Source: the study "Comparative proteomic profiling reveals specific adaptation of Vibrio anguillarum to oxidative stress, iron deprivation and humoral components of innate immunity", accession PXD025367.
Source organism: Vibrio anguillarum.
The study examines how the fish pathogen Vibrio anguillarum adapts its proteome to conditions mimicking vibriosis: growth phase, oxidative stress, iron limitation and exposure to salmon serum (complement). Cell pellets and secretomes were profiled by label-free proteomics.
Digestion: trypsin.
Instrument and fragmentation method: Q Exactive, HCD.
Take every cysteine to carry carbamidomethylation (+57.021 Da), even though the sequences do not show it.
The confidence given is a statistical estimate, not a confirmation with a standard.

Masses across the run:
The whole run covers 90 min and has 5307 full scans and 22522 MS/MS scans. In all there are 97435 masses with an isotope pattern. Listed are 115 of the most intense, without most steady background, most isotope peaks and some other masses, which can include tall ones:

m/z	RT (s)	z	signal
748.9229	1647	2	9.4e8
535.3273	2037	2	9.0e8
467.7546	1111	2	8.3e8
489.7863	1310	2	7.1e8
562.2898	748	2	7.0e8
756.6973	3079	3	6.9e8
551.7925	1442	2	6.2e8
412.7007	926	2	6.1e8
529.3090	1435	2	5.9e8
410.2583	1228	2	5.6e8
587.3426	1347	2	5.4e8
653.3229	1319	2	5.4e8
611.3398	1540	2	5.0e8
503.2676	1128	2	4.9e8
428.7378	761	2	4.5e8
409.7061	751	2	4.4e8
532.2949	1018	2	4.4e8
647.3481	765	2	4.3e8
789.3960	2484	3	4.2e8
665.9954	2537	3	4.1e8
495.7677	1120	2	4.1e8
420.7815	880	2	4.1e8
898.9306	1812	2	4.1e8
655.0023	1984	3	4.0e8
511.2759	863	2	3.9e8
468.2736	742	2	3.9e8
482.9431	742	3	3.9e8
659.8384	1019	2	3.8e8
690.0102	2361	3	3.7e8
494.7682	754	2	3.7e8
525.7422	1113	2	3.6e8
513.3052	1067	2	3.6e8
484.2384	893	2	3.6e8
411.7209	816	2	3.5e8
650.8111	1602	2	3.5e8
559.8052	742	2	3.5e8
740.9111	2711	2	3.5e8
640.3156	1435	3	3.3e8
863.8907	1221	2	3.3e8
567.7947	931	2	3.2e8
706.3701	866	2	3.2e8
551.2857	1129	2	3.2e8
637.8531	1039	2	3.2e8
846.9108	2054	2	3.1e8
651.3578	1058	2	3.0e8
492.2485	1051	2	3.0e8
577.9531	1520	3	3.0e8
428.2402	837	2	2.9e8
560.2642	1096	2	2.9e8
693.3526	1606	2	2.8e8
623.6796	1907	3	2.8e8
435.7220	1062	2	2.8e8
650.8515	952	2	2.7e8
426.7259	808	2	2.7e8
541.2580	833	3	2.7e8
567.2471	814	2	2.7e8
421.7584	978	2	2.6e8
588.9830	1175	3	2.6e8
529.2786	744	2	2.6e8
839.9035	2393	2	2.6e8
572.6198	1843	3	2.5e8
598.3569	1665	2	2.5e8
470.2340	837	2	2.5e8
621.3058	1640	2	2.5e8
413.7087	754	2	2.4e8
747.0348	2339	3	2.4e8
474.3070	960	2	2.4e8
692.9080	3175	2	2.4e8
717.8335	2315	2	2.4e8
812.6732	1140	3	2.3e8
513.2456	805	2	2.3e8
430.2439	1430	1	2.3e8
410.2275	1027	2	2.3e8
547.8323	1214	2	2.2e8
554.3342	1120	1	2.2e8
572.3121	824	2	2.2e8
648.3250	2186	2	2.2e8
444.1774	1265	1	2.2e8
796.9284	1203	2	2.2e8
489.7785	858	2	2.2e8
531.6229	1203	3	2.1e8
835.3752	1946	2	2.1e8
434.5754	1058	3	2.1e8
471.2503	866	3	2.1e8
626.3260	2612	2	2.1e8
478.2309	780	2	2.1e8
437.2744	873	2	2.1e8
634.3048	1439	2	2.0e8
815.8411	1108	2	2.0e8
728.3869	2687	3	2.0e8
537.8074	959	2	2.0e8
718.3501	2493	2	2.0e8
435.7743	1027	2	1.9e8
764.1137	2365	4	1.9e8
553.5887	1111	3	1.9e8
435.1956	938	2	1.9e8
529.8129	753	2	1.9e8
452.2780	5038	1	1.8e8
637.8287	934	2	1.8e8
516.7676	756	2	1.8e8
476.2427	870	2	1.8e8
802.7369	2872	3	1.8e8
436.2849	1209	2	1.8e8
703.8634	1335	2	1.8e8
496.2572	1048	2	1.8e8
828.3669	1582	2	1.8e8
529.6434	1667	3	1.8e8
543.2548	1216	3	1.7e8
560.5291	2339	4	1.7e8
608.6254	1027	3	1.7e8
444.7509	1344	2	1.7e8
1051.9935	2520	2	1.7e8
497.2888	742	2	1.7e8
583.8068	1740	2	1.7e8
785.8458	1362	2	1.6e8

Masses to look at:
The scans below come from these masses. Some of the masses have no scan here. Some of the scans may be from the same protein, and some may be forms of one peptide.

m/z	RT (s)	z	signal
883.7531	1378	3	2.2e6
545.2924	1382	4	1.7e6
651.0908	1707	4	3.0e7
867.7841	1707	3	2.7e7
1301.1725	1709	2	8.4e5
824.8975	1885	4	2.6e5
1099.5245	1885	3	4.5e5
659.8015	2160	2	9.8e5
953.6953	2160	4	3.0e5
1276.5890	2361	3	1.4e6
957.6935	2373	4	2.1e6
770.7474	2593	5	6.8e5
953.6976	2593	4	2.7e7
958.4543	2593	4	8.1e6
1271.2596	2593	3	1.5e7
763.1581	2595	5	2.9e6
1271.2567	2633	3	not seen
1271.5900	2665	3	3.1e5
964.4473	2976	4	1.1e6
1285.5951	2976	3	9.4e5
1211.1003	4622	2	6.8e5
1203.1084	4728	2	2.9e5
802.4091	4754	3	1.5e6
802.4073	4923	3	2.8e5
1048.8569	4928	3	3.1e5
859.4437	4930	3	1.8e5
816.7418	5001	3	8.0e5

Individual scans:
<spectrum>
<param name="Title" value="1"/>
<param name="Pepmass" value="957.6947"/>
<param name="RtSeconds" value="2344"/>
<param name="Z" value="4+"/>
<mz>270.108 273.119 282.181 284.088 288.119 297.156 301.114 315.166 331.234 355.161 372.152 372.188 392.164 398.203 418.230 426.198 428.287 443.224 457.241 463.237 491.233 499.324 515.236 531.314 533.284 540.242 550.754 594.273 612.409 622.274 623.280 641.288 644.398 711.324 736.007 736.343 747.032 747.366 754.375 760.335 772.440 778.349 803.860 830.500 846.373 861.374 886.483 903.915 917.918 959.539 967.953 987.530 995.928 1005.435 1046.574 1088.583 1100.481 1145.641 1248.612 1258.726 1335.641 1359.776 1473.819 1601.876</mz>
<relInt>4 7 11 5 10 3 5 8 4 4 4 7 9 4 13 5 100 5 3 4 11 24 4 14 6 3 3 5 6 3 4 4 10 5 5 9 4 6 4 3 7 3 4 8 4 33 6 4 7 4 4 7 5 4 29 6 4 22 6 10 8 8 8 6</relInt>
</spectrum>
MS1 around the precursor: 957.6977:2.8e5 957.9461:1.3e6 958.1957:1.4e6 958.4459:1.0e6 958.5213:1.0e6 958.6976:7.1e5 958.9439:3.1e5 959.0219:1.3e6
Ion assignments:
- y3, 331.234
- y4, 428.287
- y5, 499.324
- y6, 612.409
- y7, 772.440
- y8, 886.483
- y9, 987.530
- y10, 1088.583
- y11, 1248.612
- y12, 1335.641
- b3, 288.119
- b7, 778.349
- b3-H2O, 270.108
- b7-H2O, 760.335
- b19-H2O++, 995.928
- int. SNA, 273.119
- int. LAP, 282.181
- int. GQD, 301.114
- int. AGQD, 372.152
- int. VSNA, 372.188
- int. PM[+15.9949]F, 392.164
- int. PM[+15.9949]FV, 491.233
- int. PM[+15.9949]FVM, 622.274
Possible sequences:
1) DATPM[+15.9949]FVMGVNHASYAGQDIVSNASCTTNCLAPIAK: fairly high
From: Glyceraldehyde-3-phosphate dehydrogenase (gapA, G9BXQ4)

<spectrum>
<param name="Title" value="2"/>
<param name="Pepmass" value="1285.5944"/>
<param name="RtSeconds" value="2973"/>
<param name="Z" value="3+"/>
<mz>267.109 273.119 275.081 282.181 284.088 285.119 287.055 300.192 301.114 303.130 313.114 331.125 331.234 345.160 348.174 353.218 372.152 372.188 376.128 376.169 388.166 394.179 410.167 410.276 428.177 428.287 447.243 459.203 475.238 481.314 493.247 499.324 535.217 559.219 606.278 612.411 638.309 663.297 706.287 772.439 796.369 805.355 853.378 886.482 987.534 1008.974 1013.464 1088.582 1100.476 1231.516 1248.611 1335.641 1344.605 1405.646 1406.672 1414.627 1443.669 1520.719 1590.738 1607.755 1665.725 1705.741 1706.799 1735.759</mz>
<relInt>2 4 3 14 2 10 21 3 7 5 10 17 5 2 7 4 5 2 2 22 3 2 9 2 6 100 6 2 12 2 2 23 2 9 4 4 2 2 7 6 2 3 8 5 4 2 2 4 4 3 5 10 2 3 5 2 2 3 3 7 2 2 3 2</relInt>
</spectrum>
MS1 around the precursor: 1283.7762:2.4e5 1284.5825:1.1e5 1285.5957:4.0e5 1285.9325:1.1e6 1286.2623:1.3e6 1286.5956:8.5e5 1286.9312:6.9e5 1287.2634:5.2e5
Compared with scan 1, this peptide measures about 27.01 Da heavier. Shared peaks include scan 1's y5, y6, y7, y8, y9, y10, y11 and y12. Shifted by that mass: that scan's b7 to 805.355.
Ion assignments:
- y3, 331.234
- y4, 428.287
- y5, 499.324
- y6, 612.411
- y7, 772.439
- y8, 886.482
- y9, 987.534
- y10, 1088.582
- y11, 1248.611
- y12, 1335.641
- y13, 1406.672
- y14, 1520.719
- y15, 1607.755
- b3, 331.125
- b4, 428.177
- b5, 559.219
- b6, 706.287
- b7, 805.355
- b13, 1414.627
- b16, 1735.759
- y4-H2O, 410.276
- y15-NH3, 1590.738
- b3-H2O, 313.114
- b4-H2O, 410.167
- b12-H2O++, 663.297
- b32-NH3++, 1705.741
- a3, 303.130
- int. SNA, 273.119
- int. NC, 275.081
- int. LAP, 282.181
- int. IVS, 300.192
- int. GQD, 301.114
- int. CLA, 345.160
- int. APIA, 353.218
- int. AGQD, 372.152
- int. VSNA, 372.188
- int. TNC, 376.128
- int. PMF, 376.169
- int. NCL, 388.166
- int. NCLA, 459.203
- int. PMFV, 475.238
- int. PMFVM, 606.278
Possible sequences:
1) [+43.0058]-DATPMFVMGVNHASYAGQDIVSNASCTTNCLAPIAK: fairly high
From: Glyceraldehyde-3-phosphate dehydrogenase (gapA, G9BXQ4)

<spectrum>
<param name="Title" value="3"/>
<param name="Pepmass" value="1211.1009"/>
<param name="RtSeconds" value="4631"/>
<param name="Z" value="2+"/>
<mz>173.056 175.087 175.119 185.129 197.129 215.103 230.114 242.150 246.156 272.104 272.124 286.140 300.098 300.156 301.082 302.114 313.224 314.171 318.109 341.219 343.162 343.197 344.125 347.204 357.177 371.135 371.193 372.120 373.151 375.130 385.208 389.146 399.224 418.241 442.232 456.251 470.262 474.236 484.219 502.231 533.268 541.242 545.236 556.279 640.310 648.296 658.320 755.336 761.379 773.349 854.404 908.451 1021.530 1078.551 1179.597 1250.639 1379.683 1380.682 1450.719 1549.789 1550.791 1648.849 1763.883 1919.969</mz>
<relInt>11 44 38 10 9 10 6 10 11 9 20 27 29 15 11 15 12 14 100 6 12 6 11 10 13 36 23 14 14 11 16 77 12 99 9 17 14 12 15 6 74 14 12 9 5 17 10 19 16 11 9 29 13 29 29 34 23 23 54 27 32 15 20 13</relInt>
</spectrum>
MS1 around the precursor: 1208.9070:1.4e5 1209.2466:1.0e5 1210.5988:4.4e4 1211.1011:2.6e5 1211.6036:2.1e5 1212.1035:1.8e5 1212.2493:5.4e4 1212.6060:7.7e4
Ion assignments:
- y1, 175.119
- y2, 246.156
- y3, 347.204
- y4, 418.241
- y5, 533.268
- y6, 648.296
- y7, 761.379
- y8, 908.451
- y9, 1021.530
- y10, 1078.551
- y11, 1179.597
- y12, 1250.639
- y13, 1379.683
- y14, 1450.719
- y15, 1549.789
- y16, 1648.849
- y17, 1763.883
- y19, 1919.969
- b2, 318.109
- b3, 389.146
- b4, 502.231
- b6, 658.320
- b7, 773.349
- b2-H2O, 300.098
- b3-H2O, 371.135
- b4-H2O, 484.219
- b5-H2O, 541.242
- b6-H2O, 640.310
- b7-H2O, 755.336
- b8-H2O, 854.404
- a1, 175.087
- a4, 474.236
- int. AI, 185.129
- int. VD, 215.103
- int. ATG, 230.114
- int. AIG, 242.150
- int. GVD, 272.124
- int. DAI, 300.156
- int. VDV, 314.171
- int. AIGV, 341.219
- int. ATGL, 343.197
- int. DAIG, 357.177
- int. GVDV, 371.193
- int. IGVD, 385.208
- int. VVAE, 399.224
- y13 13C, 1380.682
- y15 13C, 1550.791
Possible sequences:
1) W[+15.9949]DAIGVDVVAEATGLFLDDATAR: medium
From: Glyceraldehyde-3-phosphate dehydrogenase (gapA, G9BXQ4), if the peptide is right

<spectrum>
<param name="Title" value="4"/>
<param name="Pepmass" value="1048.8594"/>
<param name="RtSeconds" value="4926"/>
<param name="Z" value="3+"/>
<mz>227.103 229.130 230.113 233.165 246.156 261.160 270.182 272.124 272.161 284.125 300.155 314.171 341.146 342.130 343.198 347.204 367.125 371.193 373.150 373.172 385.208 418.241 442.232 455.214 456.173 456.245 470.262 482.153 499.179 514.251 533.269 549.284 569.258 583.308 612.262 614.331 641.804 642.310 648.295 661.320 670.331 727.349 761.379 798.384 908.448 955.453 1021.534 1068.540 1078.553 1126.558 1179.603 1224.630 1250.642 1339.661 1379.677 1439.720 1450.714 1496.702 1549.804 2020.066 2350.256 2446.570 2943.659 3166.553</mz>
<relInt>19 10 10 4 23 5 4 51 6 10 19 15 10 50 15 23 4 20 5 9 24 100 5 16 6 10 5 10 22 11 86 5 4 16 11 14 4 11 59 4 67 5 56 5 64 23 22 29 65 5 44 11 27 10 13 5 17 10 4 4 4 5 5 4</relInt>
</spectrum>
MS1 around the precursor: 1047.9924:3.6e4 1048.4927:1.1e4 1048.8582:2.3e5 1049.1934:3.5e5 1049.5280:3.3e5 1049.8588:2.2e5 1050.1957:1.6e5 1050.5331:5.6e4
Ion assignments: none
Possible sequences: unidentified

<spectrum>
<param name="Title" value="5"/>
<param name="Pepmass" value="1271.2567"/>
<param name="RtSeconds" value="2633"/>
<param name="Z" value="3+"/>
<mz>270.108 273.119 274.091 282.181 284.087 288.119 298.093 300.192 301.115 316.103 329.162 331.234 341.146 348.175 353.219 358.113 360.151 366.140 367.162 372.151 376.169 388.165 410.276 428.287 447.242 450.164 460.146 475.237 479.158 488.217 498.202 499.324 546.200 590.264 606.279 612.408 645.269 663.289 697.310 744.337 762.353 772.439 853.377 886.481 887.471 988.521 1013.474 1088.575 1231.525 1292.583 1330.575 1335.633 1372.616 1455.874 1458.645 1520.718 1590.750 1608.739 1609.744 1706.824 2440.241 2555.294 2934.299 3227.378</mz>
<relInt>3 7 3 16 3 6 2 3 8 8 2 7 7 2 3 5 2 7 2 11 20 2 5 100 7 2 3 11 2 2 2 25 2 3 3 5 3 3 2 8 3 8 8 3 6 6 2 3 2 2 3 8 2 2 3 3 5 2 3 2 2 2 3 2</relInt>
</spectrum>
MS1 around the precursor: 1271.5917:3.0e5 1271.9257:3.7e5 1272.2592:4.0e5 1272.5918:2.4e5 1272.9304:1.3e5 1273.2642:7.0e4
Compared with scan 1, this peptide measures about 16.00 Da lighter. The peaks in common include scan 1's y3, y4, y5, y6, y7, y8, y10 and y12. Moved by the same mass: that scan's b7 to 762.353.
Ion assignments:
- y3, 331.234
- y4, 428.287
- y5, 499.324
- y6, 612.408
- y7, 772.439
- y8, 886.481
- y10, 1088.575
- y12, 1335.633
- y14, 1520.718
- y16, 1706.824
- b3, 288.119
- b7, 762.353
- b14, 1458.645
- y4-H2O, 410.276
- b3-H2O, 270.108
- b4-H2O, 367.162
- b5-H2O, 498.202
- b6-H2O, 645.269
- b7-H2O, 744.337
- int. SNA, 273.119
- int. LAP, 282.181
- int. IVS, 300.192
- int. GQD, 301.115
- int. APIA, 353.219
- int. SNAS, 360.151
- int. AGQD, 372.151
- int. PMF, 376.169
- int. NCL, 388.165
- int. SCTT, 450.164
- int. PMFV, 475.237
- int. PMFVM, 606.279
Possible sequences:
1) DATPMFVMGVNHASYAGQDIVSNASCTTNCLAPIAK: fairly high
From: Glyceraldehyde-3-phosphate dehydrogenase (gapA, G9BXQ4)

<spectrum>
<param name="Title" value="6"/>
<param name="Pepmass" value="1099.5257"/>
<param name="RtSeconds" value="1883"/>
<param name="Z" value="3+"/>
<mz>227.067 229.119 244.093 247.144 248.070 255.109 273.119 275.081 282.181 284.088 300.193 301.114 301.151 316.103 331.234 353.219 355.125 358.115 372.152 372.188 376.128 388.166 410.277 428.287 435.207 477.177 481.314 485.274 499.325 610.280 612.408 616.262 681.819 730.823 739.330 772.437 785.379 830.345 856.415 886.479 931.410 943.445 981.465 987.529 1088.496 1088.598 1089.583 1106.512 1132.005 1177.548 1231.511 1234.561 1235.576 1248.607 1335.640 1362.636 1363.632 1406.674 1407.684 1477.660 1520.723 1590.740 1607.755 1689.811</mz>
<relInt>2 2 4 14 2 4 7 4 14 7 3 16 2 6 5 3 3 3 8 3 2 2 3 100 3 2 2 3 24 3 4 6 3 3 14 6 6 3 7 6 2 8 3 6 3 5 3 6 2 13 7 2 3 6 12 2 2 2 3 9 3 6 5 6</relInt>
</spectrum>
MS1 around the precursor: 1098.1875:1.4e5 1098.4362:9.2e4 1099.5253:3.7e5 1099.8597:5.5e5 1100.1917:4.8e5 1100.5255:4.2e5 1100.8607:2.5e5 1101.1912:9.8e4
Relative to scan 5, the neutral mass is about 515.19 Da lighter. Shared peaks include scan 5's y3, y4, y5, y6, y7, y8, y12 and y14. Moved by the same mass: scan 5's b14 to 943.445 (b9 here).
Ion assignments:
- y3, 331.234
- y4, 428.287
- y5, 499.325
- y6, 612.408
- y7, 772.437
- y8, 886.479
- y9, 987.529
- y11, 1248.607
- y12, 1335.640
- y13, 1406.674
- y14, 1520.723
- y15, 1607.755
- b2, 247.144
- b4, 435.207
- b7, 785.379
- b8, 856.415
- b9, 943.445
- b10, 1106.512
- b11, 1177.548
- b12, 1234.561
- b13, 1362.636
- b13++, 681.819
- b14, 1477.660
- b14++, 739.330
- b15, 1590.740
- b16, 1689.811
- b19++, 981.465
- y4-H2O, 410.277
- b10-H2O, 1088.496
- b14-NH3++, 730.823
- int. DI, 229.119
- int. QD, 244.093
- int. SC, 248.070
- int. SNA-H2O, 255.109
- int. SNA, 273.119
- int. NC, 275.081
- int. LAP, 282.181
- int. IVS, 300.193
- int. GQD, 301.114
- int. VSN, 301.151
- int. APIA, 353.219
- int. AGQD, 372.152
- int. VSNA, 372.188
- int. TNC, 376.128
- int. NCL, 388.166
- int. CTTN, 477.177
- b13 13C, 1363.632
- y13 13C, 1407.684
Possible sequences:
1) FVMGVNHASYAGQDIVSNASCTTNCLAPIAK: high
From: Glyceraldehyde-3-phosphate dehydrogenase (gapA, G9BXQ4)

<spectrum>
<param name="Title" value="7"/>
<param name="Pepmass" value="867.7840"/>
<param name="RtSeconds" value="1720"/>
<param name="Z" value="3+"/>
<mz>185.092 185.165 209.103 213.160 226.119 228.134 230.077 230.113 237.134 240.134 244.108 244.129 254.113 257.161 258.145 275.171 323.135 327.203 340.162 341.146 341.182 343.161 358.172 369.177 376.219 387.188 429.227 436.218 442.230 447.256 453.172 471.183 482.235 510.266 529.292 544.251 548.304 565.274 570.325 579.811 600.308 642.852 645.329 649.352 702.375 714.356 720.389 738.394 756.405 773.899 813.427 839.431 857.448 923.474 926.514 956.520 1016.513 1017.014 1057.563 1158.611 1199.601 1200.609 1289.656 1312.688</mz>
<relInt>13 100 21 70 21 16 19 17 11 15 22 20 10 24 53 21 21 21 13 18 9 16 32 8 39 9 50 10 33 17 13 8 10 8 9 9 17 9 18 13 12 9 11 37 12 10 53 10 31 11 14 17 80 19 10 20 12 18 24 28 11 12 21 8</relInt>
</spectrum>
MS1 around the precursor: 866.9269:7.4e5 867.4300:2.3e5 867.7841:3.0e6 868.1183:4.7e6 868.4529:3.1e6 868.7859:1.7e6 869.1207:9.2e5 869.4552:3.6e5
Ion assignments:
- y2, 275.171
- y3, 376.219
- y4, 447.256
- y5, 548.304
- y6, 649.352
- y7, 720.389
- y8, 857.448
- y8++, 429.227
- y9, 956.520
- y10, 1057.563
- y11, 1158.611
- y11++, 579.811
- y12, 1289.656
- y12++, 645.329
- y15++, 773.899
- y18++, 923.474
- y19++, 1016.513
- b2, 213.160
- b3, 327.203
- b4, 442.230
- b5, 570.325
- b6, 756.405
- b7, 813.427
- b8, 926.514
- b11, 1199.601
- b11++, 600.308
- b12, 1312.688
- y2-H2O, 257.161
- y2-NH3, 258.145
- y7-H2O, 702.375
- y8-H2O, 839.431
- b6-H2O, 738.394
- a2, 185.165
- int. HA, 209.103
- int. LN, 228.134
- int. ND, 230.077
- int. TQ, 230.113
- int. VH, 237.134
- int. WG, 244.108
- int. DK, 244.129
- int. LND, 343.161
- int. NDK, 358.172
- int. GIES, 387.188
- int. NDKW, 544.251
- y19++ 13C, 1017.014
- b11 13C, 1200.609
Possible sequences:
1) VLNDKWGIESGLMTTVHATTATQK: high
From: Glyceraldehyde-3-phosphate dehydrogenase (gapA, G9BXQ4)

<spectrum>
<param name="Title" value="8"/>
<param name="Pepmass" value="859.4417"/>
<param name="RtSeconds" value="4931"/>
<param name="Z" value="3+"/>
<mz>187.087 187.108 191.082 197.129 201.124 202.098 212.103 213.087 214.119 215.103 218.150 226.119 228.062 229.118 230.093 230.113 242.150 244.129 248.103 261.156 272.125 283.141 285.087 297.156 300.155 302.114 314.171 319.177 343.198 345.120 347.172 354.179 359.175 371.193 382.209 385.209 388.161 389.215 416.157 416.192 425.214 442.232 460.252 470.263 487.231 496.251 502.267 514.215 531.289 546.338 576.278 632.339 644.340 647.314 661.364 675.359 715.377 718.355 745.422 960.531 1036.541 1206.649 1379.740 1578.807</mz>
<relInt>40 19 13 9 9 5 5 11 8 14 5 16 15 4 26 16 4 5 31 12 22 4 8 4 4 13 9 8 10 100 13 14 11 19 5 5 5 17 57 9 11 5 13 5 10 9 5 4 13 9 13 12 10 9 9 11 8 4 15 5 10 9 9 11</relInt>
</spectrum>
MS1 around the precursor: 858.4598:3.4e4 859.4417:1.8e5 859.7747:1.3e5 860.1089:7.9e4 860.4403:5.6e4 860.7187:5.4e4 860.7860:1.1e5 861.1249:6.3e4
Ion assignments:
- y5, 546.338
- y6, 661.364
- y9, 1036.541
- y11, 1206.649
- y15, 1578.807
- b1, 230.093
- b2, 345.120
- b3, 416.157
- y6-NH3, 644.340
- a1, 202.098
- a3, 388.161
- int. ATG-H2O, 212.103
- int. ATA-H2O, 226.119
- int. ATG, 230.113
- int. AIG, 242.150
- int. ATA, 244.129
- int. GVD, 272.125
- int. DAI, 300.155
- int. VDV, 314.171
- int. ATGL, 343.198
- int. GVDV, 371.193
- int. IGVD, 385.209
Possible sequences:
1) [+43.0058]-WDAIGVDVVAEATGLFLDDATARK: low
From: Glyceraldehyde-3-phosphate dehydrogenase (gapA, G9BXQ4), if the peptide is right

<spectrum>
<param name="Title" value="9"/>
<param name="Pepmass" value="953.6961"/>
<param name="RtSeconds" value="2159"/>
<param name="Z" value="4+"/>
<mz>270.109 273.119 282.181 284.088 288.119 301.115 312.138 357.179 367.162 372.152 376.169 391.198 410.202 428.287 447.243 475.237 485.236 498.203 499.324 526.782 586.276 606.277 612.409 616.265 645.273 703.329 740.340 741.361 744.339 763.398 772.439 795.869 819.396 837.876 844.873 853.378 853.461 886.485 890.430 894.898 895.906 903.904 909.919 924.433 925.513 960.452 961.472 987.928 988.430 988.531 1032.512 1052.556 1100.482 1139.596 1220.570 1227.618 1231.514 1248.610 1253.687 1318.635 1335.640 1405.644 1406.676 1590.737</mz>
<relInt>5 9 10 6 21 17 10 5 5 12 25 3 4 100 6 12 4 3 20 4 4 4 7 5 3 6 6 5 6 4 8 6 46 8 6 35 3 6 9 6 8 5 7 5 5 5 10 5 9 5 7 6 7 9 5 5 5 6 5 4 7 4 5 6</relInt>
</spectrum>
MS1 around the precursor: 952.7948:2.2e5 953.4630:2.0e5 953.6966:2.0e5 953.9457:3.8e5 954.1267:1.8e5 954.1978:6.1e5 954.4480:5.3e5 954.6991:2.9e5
The same neutral mass as scan 5, at another charge, but 8 min earlier. The peaks in common include that scan's b3, y4, y5, y6, y7, y8 and y12.
Ion assignments:
- y4, 428.287
- y5, 499.324
- y6, 612.409
- y7, 772.439
- y8, 886.485
- y11, 1248.610
- y12, 1335.640
- y13, 1406.676
- b3, 288.119
- y15-NH3, 1590.737
- y15-NH3++, 795.869
- b3-H2O, 270.109
- b4-H2O, 367.162
- b5-H2O, 498.203
- b6-H2O, 645.273
- b7-H2O, 744.339
- b16-H2O++, 837.876
- b19-H2O++, 987.928
- int. SNA, 273.119
- int. LAP, 282.181
- int. GQD, 301.115
- int. QDI, 357.179
- int. AGQD, 372.152
- int. PMF, 376.169
- int. PMFV, 475.237
- int. PMFVM, 606.277
- b19-H2O++ 13C, 988.430
Possible sequences:
1) DATPMFVMGVNHASYAGQDIVSNASCTTNCLAPIAK: fairly high
From: Glyceraldehyde-3-phosphate dehydrogenase (gapA, G9BXQ4)

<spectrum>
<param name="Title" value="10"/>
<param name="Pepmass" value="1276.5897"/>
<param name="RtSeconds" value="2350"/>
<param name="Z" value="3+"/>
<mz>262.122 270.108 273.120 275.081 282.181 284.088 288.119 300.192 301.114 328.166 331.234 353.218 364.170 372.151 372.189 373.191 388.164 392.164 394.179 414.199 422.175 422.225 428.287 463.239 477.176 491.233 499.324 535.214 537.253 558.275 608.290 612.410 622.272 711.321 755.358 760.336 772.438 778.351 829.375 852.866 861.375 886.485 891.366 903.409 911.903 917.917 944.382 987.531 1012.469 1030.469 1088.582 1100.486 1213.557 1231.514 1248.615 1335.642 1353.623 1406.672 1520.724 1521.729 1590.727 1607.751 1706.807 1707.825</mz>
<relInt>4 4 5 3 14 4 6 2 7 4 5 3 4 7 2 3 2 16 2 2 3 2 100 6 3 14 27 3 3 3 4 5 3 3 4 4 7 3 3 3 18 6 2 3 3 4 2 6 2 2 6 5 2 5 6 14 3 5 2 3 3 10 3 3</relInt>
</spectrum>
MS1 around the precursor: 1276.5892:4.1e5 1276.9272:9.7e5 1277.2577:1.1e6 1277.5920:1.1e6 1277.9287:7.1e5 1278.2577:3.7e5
The same neutral mass as scan 1, in a different charge state and at about the same time. The peaks in common include that scan's y5, y6, y7, y8, y9, y10, y11 and y12.
Ion assignments:
- y3, 331.234
- y4, 428.287
- y5, 499.324
- y6, 612.410
- y7, 772.438
- y8, 886.485
- y9, 987.531
- y10, 1088.582
- y11, 1248.615
- y12, 1335.642
- y13, 1406.672
- y14, 1520.724
- y15, 1607.751
- y16, 1706.807
- b3, 288.119
- b7, 778.351
- y15-NH3, 1590.727
- b3-H2O, 270.108
- b7-H2O, 760.336
- b8-H2O, 891.366
- int. SNA, 273.120
- int. NC, 275.081
- int. LAP, 282.181
- int. IVS, 300.192
- int. GQD, 301.114
- int. APIA, 353.218
- int. AGQD, 372.151
- int. VSNA, 372.189
- int. NCL, 388.164
- int. PM[+15.9949]F, 392.164
- int. M[+15.9949]FV, 394.179
- int. GQDI, 414.199
- int. CTTN, 477.176
- int. PM[+15.9949]FV, 491.233
- int. PM[+15.9949]FVM, 622.272
- y14 13C, 1521.729
- y16 13C, 1707.825
Possible sequences:
1) DATPM[+15.9949]FVMGVNHASYAGQDIVSNASCTTNCLAPIAK: fairly high
From: Glyceraldehyde-3-phosphate dehydrogenase (gapA, G9BXQ4)

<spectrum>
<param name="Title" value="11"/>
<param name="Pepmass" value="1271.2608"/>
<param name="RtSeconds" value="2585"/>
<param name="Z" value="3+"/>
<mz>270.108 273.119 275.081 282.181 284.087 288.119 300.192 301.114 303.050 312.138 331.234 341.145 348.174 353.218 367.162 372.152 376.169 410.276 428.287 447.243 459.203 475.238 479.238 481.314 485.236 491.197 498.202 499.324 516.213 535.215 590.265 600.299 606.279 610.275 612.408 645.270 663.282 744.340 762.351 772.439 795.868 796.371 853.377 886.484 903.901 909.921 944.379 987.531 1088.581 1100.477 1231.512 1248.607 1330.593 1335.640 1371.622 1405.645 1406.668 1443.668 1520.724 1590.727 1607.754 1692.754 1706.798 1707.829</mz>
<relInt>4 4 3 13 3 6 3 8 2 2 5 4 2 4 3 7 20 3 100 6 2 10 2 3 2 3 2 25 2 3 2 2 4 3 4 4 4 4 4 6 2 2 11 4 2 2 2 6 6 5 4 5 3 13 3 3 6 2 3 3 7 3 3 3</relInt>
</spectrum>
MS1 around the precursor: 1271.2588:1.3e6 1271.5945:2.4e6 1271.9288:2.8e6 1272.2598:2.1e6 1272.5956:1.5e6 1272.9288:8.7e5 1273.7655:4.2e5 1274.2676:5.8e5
The same neutral mass as scan 9, in a different charge state, but 7 min later. Recurring here: scan 9's y4, y5, y6, y7, y8, y11, y12 and y13.
Ion assignments:
- y3, 331.234
- y4, 428.287
- y5, 499.324
- y6, 612.408
- y7, 772.439
- y8, 886.484
- y9, 987.531
- y10, 1088.581
- y11, 1248.607
- y12, 1335.640
- y13, 1406.668
- y14, 1520.724
- y15, 1607.754
- b3, 288.119
- b5, 516.213
- b6, 663.282
- b7, 762.351
- b13, 1371.622
- b16, 1692.754
- y4-H2O, 410.276
- y15-NH3, 1590.727
- y15-NH3++, 795.868
- b3-H2O, 270.108
- b4-H2O, 367.162
- b5-H2O, 498.202
- b6-H2O, 645.270
- b7-H2O, 744.340
- int. SNA, 273.119
- int. NC, 275.081
- int. LAP, 282.181
- int. IVS, 300.192
- int. GQD, 301.114
- int. APIA, 353.218
- int. AGQD, 372.152
- int. PMF, 376.169
- int. NCLA, 459.203
- int. PMFV, 475.238
- int. PMFVM, 606.279
- y15-NH3++ 13C, 796.371
Possible sequences:
1) DATPMFVMGVNHASYAGQDIVSNASCTTNCLAPIAK: high
From: Glyceraldehyde-3-phosphate dehydrogenase (gapA, G9BXQ4)

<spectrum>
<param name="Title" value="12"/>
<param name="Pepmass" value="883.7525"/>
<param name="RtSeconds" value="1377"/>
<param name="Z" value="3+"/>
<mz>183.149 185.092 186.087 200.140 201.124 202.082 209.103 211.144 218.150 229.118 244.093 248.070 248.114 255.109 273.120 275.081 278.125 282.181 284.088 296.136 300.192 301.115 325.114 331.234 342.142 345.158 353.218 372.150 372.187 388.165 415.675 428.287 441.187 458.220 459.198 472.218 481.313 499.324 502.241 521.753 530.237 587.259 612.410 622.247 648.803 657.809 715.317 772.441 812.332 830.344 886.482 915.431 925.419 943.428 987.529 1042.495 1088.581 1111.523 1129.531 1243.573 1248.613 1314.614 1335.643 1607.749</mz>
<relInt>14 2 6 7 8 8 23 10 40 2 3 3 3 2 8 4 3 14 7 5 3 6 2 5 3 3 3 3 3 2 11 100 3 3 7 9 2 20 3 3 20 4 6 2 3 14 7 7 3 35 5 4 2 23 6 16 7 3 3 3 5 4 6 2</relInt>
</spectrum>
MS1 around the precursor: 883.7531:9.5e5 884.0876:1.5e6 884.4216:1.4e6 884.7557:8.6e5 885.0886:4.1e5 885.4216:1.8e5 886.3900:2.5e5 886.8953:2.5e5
Relative to scan 6, this peptide measures about 647.32 Da lighter. Shared peaks include that scan's y5, y6, y7, y8, y9, y11, y12 and y15. Moved by the same mass, divided by the ion's charge: scan 6's b10 to 459.198 (b4 here), b11 to 530.237 (b5 here), b13 to 715.317 (b7 here), b14 to 830.344 (b8 here), b14++ to 415.675 (b8++ here).
Ion assignments:
- y2, 218.150
- y3, 331.234
- y4, 428.287
- y5, 499.324
- y6, 612.410
- y7, 772.441
- y8, 886.482
- y9, 987.529
- y10, 1088.581
- y11, 1248.613
- y12, 1335.643
- y15, 1607.749
- b2, 209.103
- b3, 296.136
- b4, 459.198
- b5, 530.237
- b6, 587.259
- b7, 715.317
- b8, 830.344
- b8++, 415.675
- b9, 943.428
- b9++, 472.218
- b10, 1042.495
- b10++, 521.753
- b11, 1129.531
- b12, 1243.573
- b13, 1314.614
- b13++, 657.809
- y2-H2O, 200.140
- y2-NH3, 201.124
- b3-H2O, 278.125
- b4-H2O, 441.187
- b8-H2O, 812.332
- b9-H2O, 925.419
- b11-H2O, 1111.523
- b13-H2O++, 648.803
- a5, 502.241
- a9, 915.431
- int. PI-CO, 183.149
- int. GQ, 186.087
- int. SN, 202.082
- int. PI, 211.144
- int. DI, 229.118
- int. QD, 244.093
- int. SC, 248.070
- int. SNA-H2O, 255.109
- int. SNA, 273.120
- int. NC, 275.081
- int. LAP, 282.181
- int. IVS, 300.192
- int. GQD, 301.115
- int. CLA, 345.158
- int. APIA, 353.218
- int. AGQD, 372.150
- int. VSNA, 372.187
- int. NCL, 388.165
Possible sequences:
1) HASYAGQDIVSNASCTTNCLAPIAK: high
From: Glyceraldehyde-3-phosphate dehydrogenase (gapA, G9BXQ4)

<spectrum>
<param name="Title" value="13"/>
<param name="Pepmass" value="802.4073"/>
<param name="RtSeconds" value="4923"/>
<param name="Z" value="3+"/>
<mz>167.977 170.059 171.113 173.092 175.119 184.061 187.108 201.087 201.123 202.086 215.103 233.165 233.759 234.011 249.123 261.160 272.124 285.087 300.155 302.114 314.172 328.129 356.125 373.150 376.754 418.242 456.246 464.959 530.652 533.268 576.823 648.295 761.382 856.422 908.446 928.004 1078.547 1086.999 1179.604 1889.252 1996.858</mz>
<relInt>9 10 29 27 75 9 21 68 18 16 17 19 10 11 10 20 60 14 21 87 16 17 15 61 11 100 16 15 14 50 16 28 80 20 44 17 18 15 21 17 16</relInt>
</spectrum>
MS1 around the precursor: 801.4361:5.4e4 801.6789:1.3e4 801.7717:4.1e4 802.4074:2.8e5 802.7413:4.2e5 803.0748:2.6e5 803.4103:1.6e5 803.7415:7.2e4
Ion assignments:
- y1, 175.119
- y4, 418.242
- y5, 533.268
- y6, 648.295
- y7, 761.382
- y8, 908.446
- y10, 1078.547
- y11, 1179.604
- b2, 302.114
- b3, 373.150
- b8, 856.422
- int. IG, 171.113
- int. AT, 173.092
- int. VD-CO, 187.108
- int. AE, 201.087
- int. VD, 215.103
- int. LF-CO, 233.165
- int. LF, 261.160
- int. GVD, 272.124
- int. DAI, 300.155
- int. VDV, 314.172
Possible sequences:
1) WDAIGVDVVAEATGLFLDDATAR: high
From: Glyceraldehyde-3-phosphate dehydrogenase (gapA, G9BXQ4)

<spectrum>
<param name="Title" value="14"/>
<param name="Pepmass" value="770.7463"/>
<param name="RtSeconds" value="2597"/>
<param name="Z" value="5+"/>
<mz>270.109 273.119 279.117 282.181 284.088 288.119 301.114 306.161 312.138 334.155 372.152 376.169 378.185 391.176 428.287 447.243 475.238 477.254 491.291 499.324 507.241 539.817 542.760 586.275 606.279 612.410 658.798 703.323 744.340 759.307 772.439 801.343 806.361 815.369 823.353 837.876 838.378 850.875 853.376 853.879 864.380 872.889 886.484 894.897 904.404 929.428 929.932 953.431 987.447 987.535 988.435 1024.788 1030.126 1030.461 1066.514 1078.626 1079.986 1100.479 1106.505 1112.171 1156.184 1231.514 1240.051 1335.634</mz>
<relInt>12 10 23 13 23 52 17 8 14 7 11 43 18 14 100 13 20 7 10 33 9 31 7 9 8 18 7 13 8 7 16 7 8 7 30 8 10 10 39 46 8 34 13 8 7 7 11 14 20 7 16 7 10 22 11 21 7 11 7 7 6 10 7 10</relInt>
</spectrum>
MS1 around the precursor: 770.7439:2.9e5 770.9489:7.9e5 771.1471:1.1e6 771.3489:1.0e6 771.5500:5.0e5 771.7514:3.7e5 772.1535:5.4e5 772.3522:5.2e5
Ion assignments: none
Possible sequences: unassigned

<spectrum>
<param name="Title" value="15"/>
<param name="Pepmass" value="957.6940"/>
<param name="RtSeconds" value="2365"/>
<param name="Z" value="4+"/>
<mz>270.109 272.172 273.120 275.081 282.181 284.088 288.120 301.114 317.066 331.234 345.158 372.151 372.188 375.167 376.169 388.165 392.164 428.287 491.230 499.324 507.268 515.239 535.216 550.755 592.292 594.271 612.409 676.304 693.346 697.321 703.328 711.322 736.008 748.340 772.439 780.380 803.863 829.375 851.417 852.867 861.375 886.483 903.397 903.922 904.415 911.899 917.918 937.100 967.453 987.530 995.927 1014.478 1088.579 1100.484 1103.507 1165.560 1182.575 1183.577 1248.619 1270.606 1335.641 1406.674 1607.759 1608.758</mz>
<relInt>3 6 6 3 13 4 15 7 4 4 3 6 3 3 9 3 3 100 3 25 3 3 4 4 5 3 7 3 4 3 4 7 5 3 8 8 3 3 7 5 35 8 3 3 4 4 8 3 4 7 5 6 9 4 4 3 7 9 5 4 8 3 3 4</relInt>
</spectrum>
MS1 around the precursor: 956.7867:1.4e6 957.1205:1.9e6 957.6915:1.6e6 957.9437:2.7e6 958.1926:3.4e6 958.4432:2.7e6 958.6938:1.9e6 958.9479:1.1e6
The same neutral mass as scan 10, at another charge and at about the same time. A modification may sit on another residue here, which would move the fragments between the two sites. Shared peaks include that scan's y7, y8, y9, y10, y11, y12, y13 and y15.
Ion assignments:
- y3, 331.234
- y4, 428.287
- y5, 499.324
- y6, 612.409
- y7, 772.439
- y8, 886.483
- y9, 987.530
- y10, 1088.579
- y11, 1248.619
- y12, 1335.641
- y13, 1406.674
- y15, 1607.759
- b3, 288.120
- b3-H2O, 270.109
- b19-H2O++, 995.927
- int. SNA, 273.120
- int. NC, 275.081
- int. LAP, 282.181
- int. GQD, 301.114
- int. CLA, 345.158
- int. AGQD, 372.151
- int. VSNA, 372.188
- int. PMF, 376.169
- int. NCL, 388.165
- y15 13C, 1608.758
Possible sequences:
1) DATPMFVM[+15.9949]GVNHASYAGQDIVSNASCTTNCLAPIAK: low
2) DATPM[+15.9949]FVMGVNHASYAGQDIVSNASCTTNCLAPIAK: very low
From: Glyceraldehyde-3-phosphate dehydrogenase (gapA, G9BXQ4)

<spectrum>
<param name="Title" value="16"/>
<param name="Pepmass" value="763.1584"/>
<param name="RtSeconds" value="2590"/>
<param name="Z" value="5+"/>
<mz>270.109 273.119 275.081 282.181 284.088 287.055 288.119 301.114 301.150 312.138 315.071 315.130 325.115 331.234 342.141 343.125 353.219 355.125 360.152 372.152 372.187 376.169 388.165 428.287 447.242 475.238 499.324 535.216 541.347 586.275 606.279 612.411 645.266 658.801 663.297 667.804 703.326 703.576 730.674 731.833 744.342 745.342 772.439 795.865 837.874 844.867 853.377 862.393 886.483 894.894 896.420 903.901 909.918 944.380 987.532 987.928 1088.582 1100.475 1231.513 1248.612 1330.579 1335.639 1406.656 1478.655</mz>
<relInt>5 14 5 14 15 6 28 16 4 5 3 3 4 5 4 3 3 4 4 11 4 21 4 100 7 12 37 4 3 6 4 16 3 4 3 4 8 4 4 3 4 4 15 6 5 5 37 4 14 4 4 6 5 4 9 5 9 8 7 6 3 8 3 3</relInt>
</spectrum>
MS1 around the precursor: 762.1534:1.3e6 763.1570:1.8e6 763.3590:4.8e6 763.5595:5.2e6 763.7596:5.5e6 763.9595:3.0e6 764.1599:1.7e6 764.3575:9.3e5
Same neutral mass as scan 9, in a different charge state, but 7 min later. Recurring here: that scan's b3, y4, y5, y6, y7, y8, y11 and y12.
Ion assignments:
- y3, 331.234
- y4, 428.287
- y5, 499.324
- y6, 612.411
- y7, 772.439
- y8, 886.483
- y9, 987.532
- y10, 1088.582
- y11, 1248.612
- y12, 1335.639
- b3, 288.119
- y15-NH3++, 795.865
- b3-H2O, 270.109
- b6-H2O, 645.266
- b7-H2O, 744.342
- b16-H2O++, 837.874
- b19-H2O++, 987.928
- int. SNA, 273.119
- int. NC, 275.081
- int. LAP, 282.181
- int. GQD, 301.114
- int. VSN, 301.150
- int. APIA, 353.219
- int. SNAS, 360.152
- int. AGQD, 372.152
- int. VSNA, 372.187
- int. PMF, 376.169
- int. NCL, 388.165
- int. PMFV, 475.238
- int. PMFVM, 606.279
- int. PMFVMG, 663.297
Possible sequences:
1) DATPMFVMGVNHASYAGQDIVSNASCTTNCLAPIAK: fairly high
From: Glyceraldehyde-3-phosphate dehydrogenase (gapA, G9BXQ4)

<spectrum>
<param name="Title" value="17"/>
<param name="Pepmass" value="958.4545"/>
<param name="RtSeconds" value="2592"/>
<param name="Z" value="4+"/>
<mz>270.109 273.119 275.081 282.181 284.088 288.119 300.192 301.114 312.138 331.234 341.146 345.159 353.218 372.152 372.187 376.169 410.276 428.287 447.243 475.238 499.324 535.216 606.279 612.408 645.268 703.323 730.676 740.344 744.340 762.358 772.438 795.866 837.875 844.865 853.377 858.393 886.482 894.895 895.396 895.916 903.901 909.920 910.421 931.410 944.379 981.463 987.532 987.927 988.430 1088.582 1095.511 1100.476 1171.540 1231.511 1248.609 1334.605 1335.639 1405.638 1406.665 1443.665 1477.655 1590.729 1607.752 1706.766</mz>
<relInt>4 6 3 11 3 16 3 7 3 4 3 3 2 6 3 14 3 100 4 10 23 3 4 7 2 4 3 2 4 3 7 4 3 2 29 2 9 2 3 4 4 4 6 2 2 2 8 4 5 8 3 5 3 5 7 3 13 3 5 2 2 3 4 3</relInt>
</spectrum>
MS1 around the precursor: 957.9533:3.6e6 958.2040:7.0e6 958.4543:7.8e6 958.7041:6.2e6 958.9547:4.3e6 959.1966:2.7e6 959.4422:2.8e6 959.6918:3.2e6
Ion assignments:
- y3, 331.234
- y4, 428.287
- y5, 499.324
- y6, 612.408
- y7, 772.438
- y8, 886.482
- y9, 987.532
- y10, 1088.582
- y11, 1248.609
- y12, 1335.639
- y13, 1406.665
- y15, 1607.752
- b3, 288.119
- y4-H2O, 410.276
- y15-NH3, 1590.729
- y15-NH3++, 795.866
- b3-H2O, 270.109
- b6-H2O, 645.268
- b7-H2O, 744.340
- int. SNA, 273.119
- int. NC, 275.081
- int. LAP, 282.181
- int. IVS, 300.192
- int. GQD, 301.114
- int. CLA, 345.159
- int. APIA, 353.218
- int. AGQD, 372.152
- int. VSNA, 372.187
- int. PMF, 376.169
- int. PMFV, 475.238
Possible sequences:
1) DATPMFVM[+15.9949]GVNHASYAGQDIVSNASCTTNCLAPIAK via the M+3 peak: medium
From: Glyceraldehyde-3-phosphate dehydrogenase (gapA, G9BXQ4), if the peptide is right

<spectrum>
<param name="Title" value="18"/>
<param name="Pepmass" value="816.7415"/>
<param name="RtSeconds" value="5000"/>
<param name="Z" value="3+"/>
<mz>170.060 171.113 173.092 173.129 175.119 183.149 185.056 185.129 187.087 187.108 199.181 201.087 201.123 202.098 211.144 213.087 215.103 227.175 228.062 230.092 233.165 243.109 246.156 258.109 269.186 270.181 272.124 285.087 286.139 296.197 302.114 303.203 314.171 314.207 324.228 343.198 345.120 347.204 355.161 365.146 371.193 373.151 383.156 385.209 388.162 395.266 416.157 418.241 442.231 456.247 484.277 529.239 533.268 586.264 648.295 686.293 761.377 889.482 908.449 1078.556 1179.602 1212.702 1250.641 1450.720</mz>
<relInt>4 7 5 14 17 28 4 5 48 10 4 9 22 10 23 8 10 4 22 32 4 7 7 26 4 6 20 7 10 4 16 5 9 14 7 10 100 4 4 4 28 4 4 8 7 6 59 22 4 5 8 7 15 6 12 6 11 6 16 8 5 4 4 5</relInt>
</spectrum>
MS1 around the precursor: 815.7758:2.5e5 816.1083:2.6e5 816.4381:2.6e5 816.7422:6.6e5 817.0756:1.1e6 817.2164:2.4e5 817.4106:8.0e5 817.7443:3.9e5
Relative to scan 13, this peptide measures about 43.00 Da heavier. Shared peaks include that scan's y1, y4, y5, y6, y7, y8, y10 and y11. Moved by the same mass: that scan's b2 to 345.120, b3 to 416.157.
Ion assignments:
- y1, 175.119
- y2, 246.156
- y3, 347.204
- y4, 418.241
- y5, 533.268
- y6, 648.295
- y7, 761.377
- y8, 908.449
- y10, 1078.556
- y11, 1179.602
- y12, 1250.641
- y14, 1450.720
- b1, 230.092
- b2, 345.120
- b3, 416.157
- b4, 529.239
- b5, 586.264
- a1, 202.098
- a3, 388.162
- int. IG, 171.113
- int. AT, 173.092
- int. AI, 185.129
- int. VD-CO, 187.108
- int. AE, 201.087
- int. VD, 215.103
- int. IGV, 270.181
- int. GVD, 272.124
- int. VDV, 314.171
- int. ATGL, 343.198
- int. GVDV, 371.193
- int. IGVD, 385.209
Possible sequences:
1) [+43.0058]-WDAIGVDVVAEATGLFLDDATAR: fairly high
From: Glyceraldehyde-3-phosphate dehydrogenase (gapA, G9BXQ4)

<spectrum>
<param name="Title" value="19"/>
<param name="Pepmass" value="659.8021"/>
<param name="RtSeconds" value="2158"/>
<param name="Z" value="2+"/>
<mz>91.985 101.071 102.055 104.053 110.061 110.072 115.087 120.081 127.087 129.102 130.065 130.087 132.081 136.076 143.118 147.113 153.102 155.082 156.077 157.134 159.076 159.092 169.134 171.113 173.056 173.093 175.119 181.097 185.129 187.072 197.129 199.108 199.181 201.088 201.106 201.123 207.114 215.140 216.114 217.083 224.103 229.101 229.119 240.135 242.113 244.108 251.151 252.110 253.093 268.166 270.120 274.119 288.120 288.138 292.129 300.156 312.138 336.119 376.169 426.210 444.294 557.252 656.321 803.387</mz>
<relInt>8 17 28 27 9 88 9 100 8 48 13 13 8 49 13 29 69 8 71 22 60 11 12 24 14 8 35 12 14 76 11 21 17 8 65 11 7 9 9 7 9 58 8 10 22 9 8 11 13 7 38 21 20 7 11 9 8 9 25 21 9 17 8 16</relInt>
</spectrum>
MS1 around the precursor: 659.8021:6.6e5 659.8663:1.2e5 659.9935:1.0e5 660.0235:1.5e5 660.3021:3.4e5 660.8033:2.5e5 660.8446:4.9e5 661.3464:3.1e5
Ion assignments:
- y1, 156.077
- y2, 270.120
- y4, 426.210
- y5, 557.252
- y6, 656.321
- y7, 803.387
- b2, 187.072
- b3, 288.120
- y2-H2O, 252.110
- y2-NH3, 253.093
- a2, 159.076
- int. VMG, 288.138
- int. PMF, 376.169
- Imm-M, 104.053
- Imm-H, 110.072
- Imm-F, 120.081
Possible sequences:
1) DATPMFVMGVNH: high
From: Glyceraldehyde-3-phosphate dehydrogenase (gapA, G9BXQ4)

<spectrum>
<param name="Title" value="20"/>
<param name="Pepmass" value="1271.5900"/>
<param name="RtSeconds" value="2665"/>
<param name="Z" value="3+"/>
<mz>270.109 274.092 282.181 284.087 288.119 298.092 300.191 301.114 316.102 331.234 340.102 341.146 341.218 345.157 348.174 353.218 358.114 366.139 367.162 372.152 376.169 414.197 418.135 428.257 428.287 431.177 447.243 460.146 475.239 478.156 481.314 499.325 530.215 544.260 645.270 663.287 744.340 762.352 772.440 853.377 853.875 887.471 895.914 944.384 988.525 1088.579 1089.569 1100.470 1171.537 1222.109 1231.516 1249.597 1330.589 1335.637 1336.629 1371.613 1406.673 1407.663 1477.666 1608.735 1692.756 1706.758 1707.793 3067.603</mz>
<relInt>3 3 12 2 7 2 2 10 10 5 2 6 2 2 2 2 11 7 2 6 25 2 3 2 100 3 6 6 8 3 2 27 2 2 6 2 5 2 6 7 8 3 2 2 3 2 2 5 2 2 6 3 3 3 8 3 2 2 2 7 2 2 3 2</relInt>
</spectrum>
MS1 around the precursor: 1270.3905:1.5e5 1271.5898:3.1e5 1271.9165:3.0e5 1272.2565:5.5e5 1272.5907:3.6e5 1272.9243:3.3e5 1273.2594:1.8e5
Compared with scan 11, this peptide measures about 0.99 Da heavier. Shared peaks include that scan's b6, b7, b13, b16, y3, y4, y5 and y7. Shifted by that mass: scan 11's y8 to 887.471, y9 to 988.525, y10 to 1089.569, y11 to 1249.597, y12 to 1336.629.
Ion assignments:
- y3, 331.234
- y4, 428.287
- y5, 499.325
- y7, 772.440
- y8, 887.471
- y9, 988.525
- y10, 1089.569
- y11, 1249.597
- y12, 1336.629
- y13, 1407.663
- y15, 1608.735
- y16, 1707.793
- b3, 288.119
- b6, 663.287
- b7, 762.352
- b13, 1371.613
- b16, 1692.756
- b3-H2O, 270.109
- b4-H2O, 367.162
- b6-H2O, 645.270
- b7-H2O, 744.340
- int. LAP, 282.181
- int. IVS, 300.191
- int. GQD, 301.114
- int. CLA, 345.157
- int. APIA, 353.218
- int. AGQD, 372.152
- int. PMF, 376.169
- int. GQDI, 414.197
- int. PMFV, 475.239
Possible sequences:
1) DATPMFVMGVNHASYAGQDIVSNASCTTN[+0.9840]CLAPIAK: fairly high
From: Glyceraldehyde-3-phosphate dehydrogenase (gapA, G9BXQ4)

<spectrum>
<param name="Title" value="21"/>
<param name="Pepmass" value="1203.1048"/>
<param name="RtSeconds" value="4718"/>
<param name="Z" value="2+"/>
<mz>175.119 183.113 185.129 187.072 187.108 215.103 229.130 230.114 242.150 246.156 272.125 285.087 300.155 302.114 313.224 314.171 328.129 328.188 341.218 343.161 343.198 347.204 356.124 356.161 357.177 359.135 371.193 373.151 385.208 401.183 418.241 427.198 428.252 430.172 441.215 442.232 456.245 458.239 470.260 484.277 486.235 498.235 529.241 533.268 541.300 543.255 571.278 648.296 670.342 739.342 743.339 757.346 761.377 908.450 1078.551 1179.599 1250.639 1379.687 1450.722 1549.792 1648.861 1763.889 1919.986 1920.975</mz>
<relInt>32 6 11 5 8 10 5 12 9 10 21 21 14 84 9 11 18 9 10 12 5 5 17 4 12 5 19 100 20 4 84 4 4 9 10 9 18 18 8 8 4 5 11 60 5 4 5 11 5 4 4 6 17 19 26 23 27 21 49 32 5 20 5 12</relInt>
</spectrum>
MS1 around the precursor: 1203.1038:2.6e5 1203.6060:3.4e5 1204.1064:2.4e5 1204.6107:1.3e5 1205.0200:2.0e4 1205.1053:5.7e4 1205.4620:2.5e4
Same neutral mass as scan 13, in a different charge state, but 3 min earlier. Recurring here: scan 13's y1, y4, y5, y6, y7, y8, y10 and y11.
Ion assignments:
- y1, 175.119
- y2, 246.156
- y3, 347.204
- y4, 418.241
- y5, 533.268
- y6, 648.296
- y7, 761.377
- y8, 908.450
- y10, 1078.551
- y11, 1179.599
- y12, 1250.639
- y13, 1379.687
- y14, 1450.722
- y15, 1549.792
- y16, 1648.861
- y17, 1763.889
- y19, 1919.986
- b2, 302.114
- b3, 373.151
- b4, 486.235
- b5, 543.255
- b7, 757.346
- y2-NH3, 229.130
- b7-H2O, 739.342
- a4, 458.239
- int. AI, 185.129
- int. DA, 187.072
- int. VD-CO, 187.108
- int. VD, 215.103
- int. ATG, 230.114
- int. AIG, 242.150
- int. GVD, 272.125
- int. DAI, 300.155
- int. VDV, 314.171
- int. AIGV, 341.218
- int. ATGL, 343.198
- int. DAIG, 357.177
- int. GVDV, 371.193
- int. IGVD, 385.208
Possible sequences:
1) WDAIGVDVVAEATGLFLDDATAR: high
From: Glyceraldehyde-3-phosphate dehydrogenase (gapA, G9BXQ4)

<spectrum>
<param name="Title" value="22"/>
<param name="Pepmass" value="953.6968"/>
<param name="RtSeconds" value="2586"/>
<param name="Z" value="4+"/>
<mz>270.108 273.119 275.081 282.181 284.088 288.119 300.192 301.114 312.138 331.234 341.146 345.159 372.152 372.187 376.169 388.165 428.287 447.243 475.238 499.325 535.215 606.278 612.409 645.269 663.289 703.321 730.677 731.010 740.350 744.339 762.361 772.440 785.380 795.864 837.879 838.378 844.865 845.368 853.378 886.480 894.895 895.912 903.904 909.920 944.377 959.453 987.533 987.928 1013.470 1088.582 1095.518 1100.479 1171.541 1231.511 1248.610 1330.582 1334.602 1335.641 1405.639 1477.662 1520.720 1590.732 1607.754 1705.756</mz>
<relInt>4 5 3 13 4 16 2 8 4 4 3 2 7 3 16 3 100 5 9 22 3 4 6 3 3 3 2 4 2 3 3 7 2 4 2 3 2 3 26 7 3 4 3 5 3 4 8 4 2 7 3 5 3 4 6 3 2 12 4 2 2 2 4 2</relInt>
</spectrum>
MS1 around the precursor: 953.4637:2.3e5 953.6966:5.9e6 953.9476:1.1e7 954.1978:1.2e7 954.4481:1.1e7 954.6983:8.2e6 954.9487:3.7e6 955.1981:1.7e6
The same neutral mass as scan 11, at another charge and at about the same time. The peaks in common include scan 11's y7, y8, y9, y10, y11, y12, y14 and y15.
Ion assignments:
- y3, 331.234
- y4, 428.287
- y5, 499.325
- y6, 612.409
- y7, 772.440
- y8, 886.480
- y9, 987.533
- y10, 1088.582
- y11, 1248.610
- y12, 1335.641
- y14, 1520.720
- y15, 1607.754
- b3, 288.119
- y15-NH3, 1590.732
- y15-NH3++, 795.864
- y18-NH3++, 959.453
- b3-H2O, 270.108
- b6-H2O, 645.269
- b7-H2O, 744.339
- b16-H2O++, 837.879
- b19-H2O++, 987.928
- int. SNA, 273.119
- int. NC, 275.081
- int. LAP, 282.181
- int. IVS, 300.192
- int. GQD, 301.114
- int. CLA, 345.159
- int. AGQD, 372.152
- int. VSNA, 372.187
- int. PMF, 376.169
- int. NCL, 388.165
- int. PMFV, 475.238
- int. PMFVM, 606.278
- b16-H2O++ 13C, 838.378
Possible sequences:
1) DATPMFVMGVNHASYAGQDIVSNASCTTNCLAPIAK: fairly high
From: Glyceraldehyde-3-phosphate dehydrogenase (gapA, G9BXQ4)

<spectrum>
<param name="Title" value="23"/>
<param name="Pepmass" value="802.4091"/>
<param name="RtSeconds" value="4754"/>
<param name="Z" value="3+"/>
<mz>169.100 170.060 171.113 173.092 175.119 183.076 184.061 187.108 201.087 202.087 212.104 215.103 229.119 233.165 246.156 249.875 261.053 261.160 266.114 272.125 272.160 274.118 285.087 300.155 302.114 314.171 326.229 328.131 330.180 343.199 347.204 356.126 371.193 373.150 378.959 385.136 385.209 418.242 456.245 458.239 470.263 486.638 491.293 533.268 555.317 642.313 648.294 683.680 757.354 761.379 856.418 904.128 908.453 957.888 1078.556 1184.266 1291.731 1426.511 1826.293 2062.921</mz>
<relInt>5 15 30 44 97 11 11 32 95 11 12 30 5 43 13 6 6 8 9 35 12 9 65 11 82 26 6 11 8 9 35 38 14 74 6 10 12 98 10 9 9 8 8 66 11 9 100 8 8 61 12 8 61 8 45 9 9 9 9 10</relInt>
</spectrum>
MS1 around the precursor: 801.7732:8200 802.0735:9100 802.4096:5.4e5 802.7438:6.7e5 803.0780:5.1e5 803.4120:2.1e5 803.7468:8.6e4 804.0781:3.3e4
Same precursor as scan 13, but 3 min earlier. Shared peaks include scan 13's b8, y1, y4, y5, y6, y7, y8 and y10.
Ion assignments:
- y1, 175.119
- y2, 246.156
- y3, 347.204
- y4, 418.242
- y5, 533.268
- y6, 648.294
- y7, 761.379
- y8, 908.453
- y10, 1078.556
- b2, 302.114
- b3, 373.150
- b7, 757.354
- b8, 856.418
- y3-NH3, 330.180
- a2, 274.118
- int. IG, 171.113
- int. AT, 173.092
- int. AE-H2O, 183.076
- int. VD-CO, 187.108
- int. AE, 201.087
- int. VD, 215.103
- int. LD, 229.119
- int. LF-CO, 233.165
- int. LF, 261.160
- int. GVD, 272.125
- int. TGL, 272.160
- int. DAI, 300.155
- int. VDV, 314.171
- int. ATGL, 343.199
- int. GVDV, 371.193
- int. IGVD, 385.209
Possible sequences:
1) WDAIGVDVVAEATGLFLDDATAR: high
From: Glyceraldehyde-3-phosphate dehydrogenase (gapA, G9BXQ4)

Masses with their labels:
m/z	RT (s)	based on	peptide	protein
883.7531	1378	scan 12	HASYAGQDIVSNASCTTNCLAPIAK	gapA
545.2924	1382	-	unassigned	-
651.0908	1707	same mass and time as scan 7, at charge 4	VLNDKWGIESGLMTTVHATTATQK	gapA
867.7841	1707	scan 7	VLNDKWGIESGLMTTVHATTATQK	gapA
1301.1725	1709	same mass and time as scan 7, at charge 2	VLNDKWGIESGLMTTVHATTATQK	gapA
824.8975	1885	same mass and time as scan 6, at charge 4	FVMGVNHASYAGQDIVSNASCTTNCLAPIAK	gapA
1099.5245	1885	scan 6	FVMGVNHASYAGQDIVSNASCTTNCLAPIAK	gapA
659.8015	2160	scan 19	DATPMFVMGVNH	gapA
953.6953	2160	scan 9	DATPMFVMGVNHASYAGQDIVSNASCTTNCLAPIAK	gapA
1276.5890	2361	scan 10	DATPM[+15.9949]FVMGVNHASYAGQDIVSNASCTTNCLAPIAK	gapA
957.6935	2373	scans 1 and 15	DATPM[+15.9949]FVMGVNHASYAGQDIVSNASCTTNCLAPIAK	gapA
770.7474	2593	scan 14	unassigned	-
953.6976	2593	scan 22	DATPMFVMGVNHASYAGQDIVSNASCTTNCLAPIAK	gapA
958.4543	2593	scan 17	DATPMFVM[+15.9949]GVNHASYAGQDIVSNASCTTNCLAPIAK via the M+3 peak (uncertain)	gapA, if the peptide is right
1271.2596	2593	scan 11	DATPMFVMGVNHASYAGQDIVSNASCTTNCLAPIAK	gapA
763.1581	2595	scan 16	DATPMFVMGVNHASYAGQDIVSNASCTTNCLAPIAK	gapA
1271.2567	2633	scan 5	DATPMFVMGVNHASYAGQDIVSNASCTTNCLAPIAK	gapA
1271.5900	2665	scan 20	DATPMFVMGVNHASYAGQDIVSNASCTTN[+0.9840]CLAPIAK	gapA
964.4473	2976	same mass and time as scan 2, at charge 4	[+43.0058]-DATPMFVMGVNHASYAGQDIVSNASCTTNCLAPIAK	gapA
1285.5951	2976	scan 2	[+43.0058]-DATPMFVMGVNHASYAGQDIVSNASCTTNCLAPIAK	gapA
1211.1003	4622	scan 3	W[+15.9949]DAIGVDVVAEATGLFLDDATAR (uncertain)	gapA, if the peptide is right
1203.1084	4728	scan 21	WDAIGVDVVAEATGLFLDDATAR	gapA
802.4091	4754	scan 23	WDAIGVDVVAEATGLFLDDATAR	gapA
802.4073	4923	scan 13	WDAIGVDVVAEATGLFLDDATAR	gapA
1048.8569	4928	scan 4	unassigned	-
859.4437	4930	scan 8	[+43.0058]-WDAIGVDVVAEATGLFLDDATARK (only a guess)	gapA, if the peptide is right
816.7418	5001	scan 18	[+43.0058]-WDAIGVDVVAEATGLFLDDATAR	gapA

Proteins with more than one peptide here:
- Scans 1, 2, 5, 6, 7, 9, 10, 11, 12, 13, 15, 16, 18, 19, 20, 21, 22 and 23: 6 peptides of Glyceraldehyde-3-phosphate dehydrogenase (gapA, G9BXQ4). These scans cover residues 85-107 and 125-184 of its 331 residues. Scans 3, 8 and 17 may belong here too.